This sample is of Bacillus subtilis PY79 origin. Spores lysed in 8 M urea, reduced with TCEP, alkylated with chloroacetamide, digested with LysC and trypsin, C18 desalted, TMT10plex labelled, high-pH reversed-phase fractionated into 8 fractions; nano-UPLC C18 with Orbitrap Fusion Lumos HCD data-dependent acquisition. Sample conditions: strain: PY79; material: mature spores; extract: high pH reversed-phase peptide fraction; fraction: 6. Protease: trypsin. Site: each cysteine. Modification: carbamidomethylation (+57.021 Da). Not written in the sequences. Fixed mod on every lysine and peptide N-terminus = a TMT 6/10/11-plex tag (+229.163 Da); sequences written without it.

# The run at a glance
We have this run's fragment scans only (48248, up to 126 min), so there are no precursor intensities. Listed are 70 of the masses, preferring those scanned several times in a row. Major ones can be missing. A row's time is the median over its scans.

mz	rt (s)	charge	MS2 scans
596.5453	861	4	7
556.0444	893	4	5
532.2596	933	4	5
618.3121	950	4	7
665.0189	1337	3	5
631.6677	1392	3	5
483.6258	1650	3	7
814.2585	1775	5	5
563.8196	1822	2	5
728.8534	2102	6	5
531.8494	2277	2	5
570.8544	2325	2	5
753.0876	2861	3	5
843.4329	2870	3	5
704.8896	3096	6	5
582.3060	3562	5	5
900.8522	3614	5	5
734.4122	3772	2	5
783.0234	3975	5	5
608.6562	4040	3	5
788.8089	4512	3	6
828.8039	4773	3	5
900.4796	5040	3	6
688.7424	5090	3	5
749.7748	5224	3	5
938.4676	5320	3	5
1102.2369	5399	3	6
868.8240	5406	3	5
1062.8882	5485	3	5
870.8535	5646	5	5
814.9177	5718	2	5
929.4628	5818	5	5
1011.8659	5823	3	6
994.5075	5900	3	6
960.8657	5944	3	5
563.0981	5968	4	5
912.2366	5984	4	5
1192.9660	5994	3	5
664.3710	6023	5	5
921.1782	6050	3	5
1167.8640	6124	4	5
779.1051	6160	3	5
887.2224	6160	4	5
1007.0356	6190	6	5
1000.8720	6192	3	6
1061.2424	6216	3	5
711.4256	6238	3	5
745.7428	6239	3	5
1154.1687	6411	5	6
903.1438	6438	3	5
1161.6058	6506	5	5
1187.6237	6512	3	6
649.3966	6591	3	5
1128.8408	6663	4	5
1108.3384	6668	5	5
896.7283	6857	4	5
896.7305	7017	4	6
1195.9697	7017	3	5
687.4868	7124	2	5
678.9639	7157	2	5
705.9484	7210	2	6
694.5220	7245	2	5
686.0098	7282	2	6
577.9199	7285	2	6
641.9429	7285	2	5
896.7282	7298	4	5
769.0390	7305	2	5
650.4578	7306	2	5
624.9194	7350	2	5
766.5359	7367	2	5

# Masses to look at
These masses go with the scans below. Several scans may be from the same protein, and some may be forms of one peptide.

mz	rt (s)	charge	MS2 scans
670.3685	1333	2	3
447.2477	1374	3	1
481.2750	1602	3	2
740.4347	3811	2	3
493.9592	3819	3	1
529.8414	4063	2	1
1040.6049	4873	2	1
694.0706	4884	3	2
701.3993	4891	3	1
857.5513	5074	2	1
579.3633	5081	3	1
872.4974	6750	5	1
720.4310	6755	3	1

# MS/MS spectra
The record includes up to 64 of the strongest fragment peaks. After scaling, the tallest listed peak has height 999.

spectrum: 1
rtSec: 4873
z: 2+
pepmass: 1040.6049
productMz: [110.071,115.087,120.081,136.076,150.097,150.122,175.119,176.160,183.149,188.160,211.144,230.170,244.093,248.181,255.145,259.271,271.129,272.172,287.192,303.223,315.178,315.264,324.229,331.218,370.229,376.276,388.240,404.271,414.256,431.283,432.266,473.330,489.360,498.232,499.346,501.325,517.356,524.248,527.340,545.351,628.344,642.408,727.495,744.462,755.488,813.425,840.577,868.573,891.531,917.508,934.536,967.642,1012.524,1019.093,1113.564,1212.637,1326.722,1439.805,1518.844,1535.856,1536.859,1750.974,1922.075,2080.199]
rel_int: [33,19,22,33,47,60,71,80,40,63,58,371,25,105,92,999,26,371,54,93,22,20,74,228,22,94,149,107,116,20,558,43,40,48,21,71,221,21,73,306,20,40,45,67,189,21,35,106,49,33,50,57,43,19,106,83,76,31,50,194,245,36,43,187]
Proposed sequence: TTLPLLVTAQQGLNEPR (99%)
Fragment annotation: 432.266 is b2 | 230.170 is intact tag | 272.172 is y2 | 545.351 is b3 | 1536.859 is y14 M+1 | 331.218 is b1 | 517.356 is a3 | 1535.856 is y14 | 755.488 is b5 | 2080.199 is prec | 414.256 is b2-H2O | 404.271 is a2 | 1113.564 is y10 | 868.573 is b6 | 303.223 is a1 | 255.145 is y2-NH3 | 1212.637 is y11 | 324.229 is internal LPL | 527.340 is b3-H2O | 175.119 is y1 | 211.144 is internal LP | 967.642 is b7 | 1518.844 is y14-NH3 | 498.232 is y4-NH3 | 727.495 is a5 | 1012.524 is y9 | 183.149 is internal LP-CO | 642.408 is b4 | 840.577 is a6 | 244.093 is internal NE | 813.425 is y7 | 628.344 is y5

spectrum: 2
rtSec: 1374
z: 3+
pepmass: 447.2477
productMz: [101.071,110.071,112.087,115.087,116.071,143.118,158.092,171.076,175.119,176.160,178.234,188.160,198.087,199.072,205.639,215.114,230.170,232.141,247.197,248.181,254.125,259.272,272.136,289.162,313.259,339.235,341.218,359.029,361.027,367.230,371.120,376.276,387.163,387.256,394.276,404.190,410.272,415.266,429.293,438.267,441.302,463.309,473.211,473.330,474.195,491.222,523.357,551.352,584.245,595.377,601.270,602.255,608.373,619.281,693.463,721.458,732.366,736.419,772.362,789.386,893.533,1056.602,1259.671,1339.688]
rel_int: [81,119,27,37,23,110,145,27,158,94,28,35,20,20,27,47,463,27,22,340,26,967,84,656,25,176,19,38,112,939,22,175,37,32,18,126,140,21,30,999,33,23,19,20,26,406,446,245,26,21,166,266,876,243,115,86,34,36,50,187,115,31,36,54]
Proposed sequence: HAIGLQSDGGR (99%)
Fragment annotation: 438.267 is b2 | 367.230 is b1 | 608.373 is b4 | 289.162 is y3 | 230.170 is intact tag | 523.357 is a3 | 491.222 is y5 | 602.255 is y6-NH3 | 551.352 is b3 | 619.281 is y6 | 789.386 is y8 | 339.235 is a1 | 601.270 is y6-H2O | 175.119 is y1 | 158.092 is y1-NH3 | 410.272 is a2 | 404.190 is y4 | 110.071 is imm. H | 693.463 is a5 | 721.458 is b5 | 272.136 is y3-NH3 | 101.071 is imm. Q | 772.362 is y8-NH3 | 215.114 is y2-NH3 | 387.163 is y4-NH3 | 732.366 is y7 | 112.087 is imm. R-NH3 | 232.141 is y2 | 474.195 is y5-NH3 | 473.211 is y5-H2O

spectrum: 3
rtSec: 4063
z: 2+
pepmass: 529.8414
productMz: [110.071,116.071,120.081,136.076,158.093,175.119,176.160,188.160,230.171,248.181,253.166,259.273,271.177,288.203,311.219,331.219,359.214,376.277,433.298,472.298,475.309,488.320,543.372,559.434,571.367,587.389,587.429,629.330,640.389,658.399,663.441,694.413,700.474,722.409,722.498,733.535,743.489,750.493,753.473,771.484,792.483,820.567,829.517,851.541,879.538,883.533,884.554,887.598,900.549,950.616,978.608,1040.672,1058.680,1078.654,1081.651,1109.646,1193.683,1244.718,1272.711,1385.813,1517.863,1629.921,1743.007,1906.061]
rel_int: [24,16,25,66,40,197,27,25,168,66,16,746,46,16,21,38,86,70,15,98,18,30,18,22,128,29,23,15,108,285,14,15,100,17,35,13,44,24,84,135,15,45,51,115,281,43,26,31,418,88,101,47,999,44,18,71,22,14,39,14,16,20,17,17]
Proposed sequence: ELVSLLR (99%)
Fragment annotation: 1058.680 is prec | 658.399 is b4 | 175.119 is y1 | 230.171 is intact tag | 771.484 is b5 | 571.367 is b3 | 640.389 is b4-H2O | 700.474 is y6 | 472.298 is b2 | 359.214 is b1 | 753.473 is b5-H2O | 271.177 is y2-NH3 | 743.489 is a5 | 158.093 is y1-NH3 | 331.219 is a1 | 488.320 is y4 | 587.389 is y5 | 543.372 is a3 | 288.203 is y2

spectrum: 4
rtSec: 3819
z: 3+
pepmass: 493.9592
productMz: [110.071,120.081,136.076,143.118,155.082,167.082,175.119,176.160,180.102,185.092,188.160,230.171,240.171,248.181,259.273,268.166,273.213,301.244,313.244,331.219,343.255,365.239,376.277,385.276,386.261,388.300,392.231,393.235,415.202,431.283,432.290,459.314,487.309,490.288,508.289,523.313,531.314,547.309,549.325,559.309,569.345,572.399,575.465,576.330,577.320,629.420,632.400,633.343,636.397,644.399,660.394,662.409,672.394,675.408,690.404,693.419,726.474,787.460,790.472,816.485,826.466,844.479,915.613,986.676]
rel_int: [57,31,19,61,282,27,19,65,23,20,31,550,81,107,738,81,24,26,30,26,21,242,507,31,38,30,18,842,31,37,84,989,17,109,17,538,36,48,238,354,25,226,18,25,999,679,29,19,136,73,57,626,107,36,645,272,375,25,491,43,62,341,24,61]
Proposed sequence: YPSLPGIM(+15.99)K (99%)
Fragment annotation: 577.320 is b3 | 459.314 is y2-CH4SO | 393.235 is b1 | 629.420 is y4-CH4SO | 690.404 is b4 | 662.409 is a4 | 230.171 is intact tag | 523.313 is y2 | 376.277 is y1 | 790.472 is y5 | 726.474 is y5-CH4SO | 559.309 is b3-H2O | 844.479 is b6 | 155.082 is internal PG | 693.419 is y4 | 365.239 is a1 | 549.325 is a3 | 572.399 is y3-CH4SO | 636.397 is y3 | 490.288 is b2 | 672.394 is b4-H2O | 268.166 is internal LPG | 826.466 is b6-H2O | 816.485 is a6 | 675.408 is y4-H2O | 415.202 is internal PGIM(+15.99) | 167.082 is internal PS-H2O | 787.460 is b5 | 185.092 is internal PS | 136.076 is imm. Y

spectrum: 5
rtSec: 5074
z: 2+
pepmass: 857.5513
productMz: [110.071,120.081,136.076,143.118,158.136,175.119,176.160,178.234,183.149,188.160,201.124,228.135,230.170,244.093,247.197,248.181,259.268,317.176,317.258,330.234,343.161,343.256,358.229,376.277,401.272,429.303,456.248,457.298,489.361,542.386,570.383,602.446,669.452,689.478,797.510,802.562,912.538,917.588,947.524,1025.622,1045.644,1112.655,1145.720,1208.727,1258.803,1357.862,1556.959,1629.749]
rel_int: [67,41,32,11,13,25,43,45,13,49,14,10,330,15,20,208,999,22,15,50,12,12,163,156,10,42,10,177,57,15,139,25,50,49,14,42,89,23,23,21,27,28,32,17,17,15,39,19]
Proposed sequence: QVIVQDISLLK (99%)
Fragment annotation: 230.170 is intact tag | 457.298 is b2 | 358.229 is b1 | 376.277 is y1 | 570.383 is b3 | 912.538 is b6 | 489.361 is y2 | 669.452 is b4 | 330.234 is a1 | 689.478 is y4 | 802.562 is y5 | 429.303 is a2 | 1112.655 is b8 | 1045.644 is y7 | 602.446 is y3 | 917.588 is y6 | 1025.622 is b7 | 542.386 is a3 | 797.510 is b5 | 343.161 is internal VQD | 456.248 is internal IVQD

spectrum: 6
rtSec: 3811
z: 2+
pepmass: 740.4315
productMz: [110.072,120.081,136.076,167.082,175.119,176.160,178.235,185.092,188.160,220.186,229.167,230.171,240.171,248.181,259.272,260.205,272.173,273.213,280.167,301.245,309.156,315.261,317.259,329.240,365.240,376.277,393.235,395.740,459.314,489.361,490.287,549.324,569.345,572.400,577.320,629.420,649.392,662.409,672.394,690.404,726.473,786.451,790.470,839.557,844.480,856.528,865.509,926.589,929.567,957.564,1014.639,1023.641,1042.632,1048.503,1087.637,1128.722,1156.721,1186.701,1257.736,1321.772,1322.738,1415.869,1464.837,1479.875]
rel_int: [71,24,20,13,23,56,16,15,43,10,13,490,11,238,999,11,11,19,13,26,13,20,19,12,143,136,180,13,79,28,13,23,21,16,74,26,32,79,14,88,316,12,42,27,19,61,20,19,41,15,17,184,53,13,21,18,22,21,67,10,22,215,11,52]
Same neutral mass as scan 4, at another charge and at about the same time. Recurring here: scan 4's b1, b2, b3, b4, b6, y1 and y5.
Proposed sequence: YPSLPGIM(+15.99)K (90%)
Fragment annotation: 230.171 is intact tag | 726.473 is y5-CH4SO | 1023.641 is y8-CH4SO | 393.235 is b1 | 365.240 is a1 | 376.277 is y1 | 690.404 is b4 | 662.409 is a4 | 459.314 is y2-CH4SO | 577.320 is b3 | 1479.875 is prec | 790.470 is y5 | 929.567 is a7 | 839.557 is y6-CH4SO | 629.420 is y4-CH4SO | 549.324 is a3 | 1087.637 is y8 | 136.076 is imm. Y | 926.589 is y7-CH4SO | 844.480 is b6 | 572.400 is y3-CH4SO | 957.564 is b7 | 672.394 is b4-H2O | 395.740 is y5++ | 490.287 is b2

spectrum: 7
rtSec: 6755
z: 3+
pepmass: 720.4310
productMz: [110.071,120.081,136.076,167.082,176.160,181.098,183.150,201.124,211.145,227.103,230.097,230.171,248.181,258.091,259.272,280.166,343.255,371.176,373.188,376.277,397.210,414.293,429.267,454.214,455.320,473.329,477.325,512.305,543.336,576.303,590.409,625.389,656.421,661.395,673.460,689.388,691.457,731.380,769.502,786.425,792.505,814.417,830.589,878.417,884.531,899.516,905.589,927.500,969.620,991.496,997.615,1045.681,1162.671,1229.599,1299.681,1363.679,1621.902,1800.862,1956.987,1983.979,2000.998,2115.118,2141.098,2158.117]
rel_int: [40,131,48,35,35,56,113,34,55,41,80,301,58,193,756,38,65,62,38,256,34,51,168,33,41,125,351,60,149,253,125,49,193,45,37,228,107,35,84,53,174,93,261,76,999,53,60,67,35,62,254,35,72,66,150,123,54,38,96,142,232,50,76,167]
Proposed sequence: LAELLDIPCITTITK (99%)
Fragment annotation: 884.531 is b6 | 477.325 is y2 | 230.171 is intact tag | 376.277 is y1 | 997.615 is b7 | 656.421 is b4 | 792.505 is y5 | 543.336 is b3 | 590.409 is y3 | 691.457 is y4 | 769.502 is b5 | 1162.671 is y8 | 343.255 is b1 | 371.176 is internal IPC | 905.589 is y6 | 414.293 is b2 | 969.620 is a7

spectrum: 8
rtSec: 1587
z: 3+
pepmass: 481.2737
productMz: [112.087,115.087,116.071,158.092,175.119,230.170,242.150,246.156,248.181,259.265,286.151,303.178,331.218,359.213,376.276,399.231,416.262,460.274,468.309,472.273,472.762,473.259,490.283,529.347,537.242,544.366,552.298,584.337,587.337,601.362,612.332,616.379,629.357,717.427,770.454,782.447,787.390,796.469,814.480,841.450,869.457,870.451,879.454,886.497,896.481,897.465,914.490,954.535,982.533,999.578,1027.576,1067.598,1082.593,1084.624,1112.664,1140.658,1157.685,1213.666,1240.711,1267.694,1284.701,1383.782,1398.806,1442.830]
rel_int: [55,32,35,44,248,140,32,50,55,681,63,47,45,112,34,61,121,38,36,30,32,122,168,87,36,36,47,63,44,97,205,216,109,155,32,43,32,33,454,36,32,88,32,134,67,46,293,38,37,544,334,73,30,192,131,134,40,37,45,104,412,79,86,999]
Proposed sequence: unassigned

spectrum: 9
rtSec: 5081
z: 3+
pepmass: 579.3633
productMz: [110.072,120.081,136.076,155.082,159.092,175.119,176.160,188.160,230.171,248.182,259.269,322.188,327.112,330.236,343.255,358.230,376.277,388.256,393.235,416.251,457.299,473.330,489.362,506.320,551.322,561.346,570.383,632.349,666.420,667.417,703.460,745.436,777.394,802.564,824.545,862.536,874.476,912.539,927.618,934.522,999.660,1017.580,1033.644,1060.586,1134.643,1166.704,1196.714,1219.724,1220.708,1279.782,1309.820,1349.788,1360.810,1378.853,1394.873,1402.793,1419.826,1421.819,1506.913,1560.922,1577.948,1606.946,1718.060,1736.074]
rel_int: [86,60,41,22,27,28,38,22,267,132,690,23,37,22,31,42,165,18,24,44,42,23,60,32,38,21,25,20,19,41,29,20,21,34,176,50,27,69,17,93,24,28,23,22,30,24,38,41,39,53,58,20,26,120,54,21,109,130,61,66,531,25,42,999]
Proposed sequence: QVIVQDISLLK and a sodium ion in place of a proton (+21.982 Da), position not fixed by the fragments (40%)
Fragment annotation: 1736.074 is prec | 230.171 is intact tag | 376.277 is y1 | 1378.853 is y10 | 934.522 is b6 | 489.362 is y2 | 1279.782 is y9 | 358.230 is b1 | 457.299 is b2 | 802.564 is y5 | 1134.643 is b8 | 1360.810 is b10 | 570.383 is b3 | 1166.704 is y8 | 330.236 is a1

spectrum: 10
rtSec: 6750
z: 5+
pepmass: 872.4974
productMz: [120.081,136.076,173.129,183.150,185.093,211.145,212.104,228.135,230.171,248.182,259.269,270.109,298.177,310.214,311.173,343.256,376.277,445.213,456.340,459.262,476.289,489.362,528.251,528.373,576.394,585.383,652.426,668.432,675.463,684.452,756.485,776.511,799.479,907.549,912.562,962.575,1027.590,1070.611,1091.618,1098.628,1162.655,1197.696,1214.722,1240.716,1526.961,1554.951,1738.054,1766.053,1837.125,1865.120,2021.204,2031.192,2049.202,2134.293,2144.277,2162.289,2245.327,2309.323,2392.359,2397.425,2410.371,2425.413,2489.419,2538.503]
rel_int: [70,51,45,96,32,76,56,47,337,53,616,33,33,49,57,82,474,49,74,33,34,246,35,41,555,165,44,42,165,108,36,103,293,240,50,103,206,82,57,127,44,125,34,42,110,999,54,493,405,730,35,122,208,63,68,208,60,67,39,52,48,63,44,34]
Proposed sequence: LLEVDLDAVKPNVPSLM(+15.99)TPIVFTNLAEGETVSIK selected as M+2 (70%) / LLEVDLDAVKPNVPSLM(+15.99)TPIVFTN(+0.98)LAEGETVSIK selected as M+1 (25%)
Fragment annotation under the best match: 1554.951 is b10 | 1865.120 is b13 | 576.394 is y3 | 1766.053 is b12 | 376.277 is y1 | 1837.125 is a13 | 230.171 is intact tag | 799.479 is b5 | 489.362 is y2 | 2049.202 is b15 | 2162.289 is b16 | 1027.590 is b7 | 585.383 is b3 | 675.463 is y4 | 1098.628 is b8 | 1197.696 is b9 | 2031.192 is b15-H2O | 1526.961 is a10 | 684.452 is b4 | 962.575 is y7 | 776.511 is y5 | 183.150 is internal PI-CO | 343.256 is b1 | 211.145 is internal PI | 456.340 is b2 | 120.081 is imm. F | 2144.277 is b16-H2O | 2309.323 is b17 | 2134.293 is a16 | 2245.327 is b17-CH4SO | 311.173 is internal PNV | 1091.618 is y8 | 212.104 is internal PN | 1738.054 is a12 | 912.562 is b6 | 310.214 is internal PIV | 445.213 is internal PSLM(+15.99) | 2410.371 is b18 | 228.135 is internal NL | 2489.419 is b19-H2O | 1162.655 is y9 | 668.432 is internal VKPN | 528.373 is internal AVK | 2392.359 is b18-H2O | 2021.204 is a15 | 298.177 is internal PSL | 185.093 is internal PS

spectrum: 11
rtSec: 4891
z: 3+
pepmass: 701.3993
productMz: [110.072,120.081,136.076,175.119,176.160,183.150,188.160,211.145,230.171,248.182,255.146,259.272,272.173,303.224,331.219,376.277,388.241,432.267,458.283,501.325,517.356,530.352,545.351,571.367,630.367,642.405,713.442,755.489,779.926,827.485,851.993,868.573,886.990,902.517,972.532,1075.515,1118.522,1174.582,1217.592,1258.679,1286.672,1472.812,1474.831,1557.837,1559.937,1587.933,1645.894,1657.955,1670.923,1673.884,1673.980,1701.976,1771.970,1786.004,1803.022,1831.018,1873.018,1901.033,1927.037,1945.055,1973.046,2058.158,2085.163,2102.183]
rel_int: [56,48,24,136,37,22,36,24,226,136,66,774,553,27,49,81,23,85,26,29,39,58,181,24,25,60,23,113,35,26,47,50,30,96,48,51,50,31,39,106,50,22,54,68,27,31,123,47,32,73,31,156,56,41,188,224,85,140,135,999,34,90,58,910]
Proposed sequence: no confident match

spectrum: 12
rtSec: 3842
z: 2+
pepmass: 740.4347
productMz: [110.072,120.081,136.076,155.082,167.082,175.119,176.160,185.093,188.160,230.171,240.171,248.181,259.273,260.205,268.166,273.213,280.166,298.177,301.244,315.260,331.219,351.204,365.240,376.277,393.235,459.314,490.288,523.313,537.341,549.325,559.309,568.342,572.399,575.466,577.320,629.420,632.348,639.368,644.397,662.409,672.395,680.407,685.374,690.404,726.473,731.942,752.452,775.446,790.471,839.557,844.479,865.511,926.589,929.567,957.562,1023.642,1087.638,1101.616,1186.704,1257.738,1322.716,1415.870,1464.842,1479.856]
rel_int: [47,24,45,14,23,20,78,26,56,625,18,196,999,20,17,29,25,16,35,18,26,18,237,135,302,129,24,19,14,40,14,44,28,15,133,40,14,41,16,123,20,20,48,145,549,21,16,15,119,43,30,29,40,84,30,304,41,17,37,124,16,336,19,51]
Same neutral mass as scan 4, at another charge and at about the same time. Shared peaks include that scan's b1, b2, b3, b4, b6, y1, y2 and y5.
Proposed sequence: YPSLPGIM(+15.99)K (99%)
Fragment annotation: 230.171 is intact tag | 726.473 is y5-CH4SO | 1023.642 is y8-CH4SO | 393.235 is b1 | 365.240 is a1 | 690.404 is b4 | 376.277 is y1 | 577.320 is b3 | 459.314 is y2-CH4SO | 662.409 is a4 | 790.471 is y5 | 929.567 is a7 | 136.076 is imm. Y | 839.557 is y6-CH4SO | 1087.638 is y8 | 926.589 is y7-CH4SO | 629.420 is y4-CH4SO | 549.325 is a3 | 957.562 is b7 | 844.479 is b6 | 572.399 is y3-CH4SO | 280.166 is internal PSL-H2O | 490.288 is b2 | 672.395 is b4-H2O | 523.313 is y2 | 268.166 is internal LPG | 298.177 is internal PSL | 559.309 is b3-H2O

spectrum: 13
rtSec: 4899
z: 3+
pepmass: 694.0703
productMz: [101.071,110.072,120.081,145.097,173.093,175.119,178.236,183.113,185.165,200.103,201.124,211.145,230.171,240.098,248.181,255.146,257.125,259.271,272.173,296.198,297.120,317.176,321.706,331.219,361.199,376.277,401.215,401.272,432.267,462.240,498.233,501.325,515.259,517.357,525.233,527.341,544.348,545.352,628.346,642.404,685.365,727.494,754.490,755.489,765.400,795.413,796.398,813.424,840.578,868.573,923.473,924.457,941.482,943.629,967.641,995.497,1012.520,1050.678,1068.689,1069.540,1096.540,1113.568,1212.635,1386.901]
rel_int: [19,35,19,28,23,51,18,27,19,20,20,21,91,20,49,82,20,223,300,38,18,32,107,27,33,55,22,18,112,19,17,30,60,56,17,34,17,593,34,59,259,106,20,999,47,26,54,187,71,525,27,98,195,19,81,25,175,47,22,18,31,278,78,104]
Same neutral mass as scan 1, in a different charge state and at about the same time. Recurring here: that scan's b7, y1, y2, y5, y7, y9, y10 and y11.
Proposed sequence: TTLPLLVTAQQGLNEPR (99%)
Fragment annotation: 755.489 is b5 | 545.352 is b3 | 868.573 is b6 | 272.173 is y2 | 1113.568 is y10 | 685.365 is y6 | 941.482 is y8 | 813.424 is y7 | 1012.520 is y9 | 432.267 is b2 | 727.494 is a5 | 924.457 is y8-NH3 | 230.171 is intact tag | 255.146 is y2-NH3 | 967.641 is b7 | 1212.635 is y11 | 840.578 is a6 | 515.259 is y4 | 642.404 is b4 | 517.357 is a3 | 796.398 is y7-NH3 | 175.119 is y1 | 1050.678 is b8-H2O | 527.341 is b3-H2O | 628.346 is y5 | 1096.540 is y10-NH3 | 145.097 is internal TA-CO | 183.113 is internal VT-H2O | 331.219 is b1 | 923.473 is y8-H2O | 795.413 is y7-H2O | 995.497 is y9-NH3 | 173.093 is internal TA | 401.215 is y3 | 1068.689 is b8 | 211.145 is internal LP | 257.125 is internal QQ | 200.103 is internal AQ | 201.124 is internal VT | 101.071 is imm. Q | 462.240 is y8-H2O++ | 498.233 is y4-NH3

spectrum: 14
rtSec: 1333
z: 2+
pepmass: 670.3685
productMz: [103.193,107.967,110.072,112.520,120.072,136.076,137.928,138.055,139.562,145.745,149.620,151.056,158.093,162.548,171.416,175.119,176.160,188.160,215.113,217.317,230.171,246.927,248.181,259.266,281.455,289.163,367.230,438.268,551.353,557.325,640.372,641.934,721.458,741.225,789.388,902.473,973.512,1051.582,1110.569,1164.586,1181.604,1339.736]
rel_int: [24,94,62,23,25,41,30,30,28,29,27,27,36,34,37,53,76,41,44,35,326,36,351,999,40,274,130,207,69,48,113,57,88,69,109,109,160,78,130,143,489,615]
The same neutral mass as scan 2, in a different charge state. The peaks in common include scan 2's b1, b2, b3, b5, y1, y3 and y8.
Proposed sequence: HAIGLQSDGGR (99%)
Fragment annotation: 1339.736 is prec | 230.171 is intact tag | 289.163 is y3 | 438.268 is b2 | 973.512 is y10 | 367.230 is b1 | 902.473 is y9 | 789.388 is y8 | 721.458 is b5 | 1051.582 is b8 | 551.353 is b3 | 110.072 is imm. H | 175.119 is y1 | 215.113 is y2-NH3 | 158.093 is y1-NH3

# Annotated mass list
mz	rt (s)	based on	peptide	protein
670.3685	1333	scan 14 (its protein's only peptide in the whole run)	HAIGLQSDGGR	ptsG (rests on one peptide)
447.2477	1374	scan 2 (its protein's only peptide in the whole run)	HAIGLQSDGGR	ptsG (rests on one peptide)
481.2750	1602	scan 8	unknown	-
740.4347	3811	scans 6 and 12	YPSLPGIM(+15.99)K	etfB
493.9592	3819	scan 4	YPSLPGIM(+15.99)K	etfB
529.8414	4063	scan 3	ELVSLLR	etfB
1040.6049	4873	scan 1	TTLPLLVTAQQGLNEPR	etfB
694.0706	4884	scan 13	TTLPLLVTAQQGLNEPR	etfB
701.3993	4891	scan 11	unknown	-
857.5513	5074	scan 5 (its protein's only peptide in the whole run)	QVIVQDISLLK	nadR (rests on one peptide)
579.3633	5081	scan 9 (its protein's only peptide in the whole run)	QVIVQDISLLK + a sodium ion in place of a proton (+21.982 Da) (site open) (only a guess)	nadR, if the peptide is right (rests on one peptide)
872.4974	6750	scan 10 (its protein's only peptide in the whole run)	LLEVDLDAVKPNVPSLM(+15.99)TPIVFTNLAEGETVSIK selected as M+2 (uncertain)	ptsG (rests on one peptide)
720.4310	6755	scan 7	LAELLDIPCITTITK	etfB

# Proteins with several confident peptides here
- Scans 1, 3, 4, 6, 7, 12 and 13: 4 peptides of Electron transfer flavoprotein subunit beta (etfB, P94550). These scans cover residues 131-145, 168-193 and 245-251 of its 257 residues.
- Scans 2, 10 and 14: 2 peptides of PTS system glucose-specific EIICBA component (ptsG, P20166). These scans cover residues 605-615 and 649-682 of its 699 residues.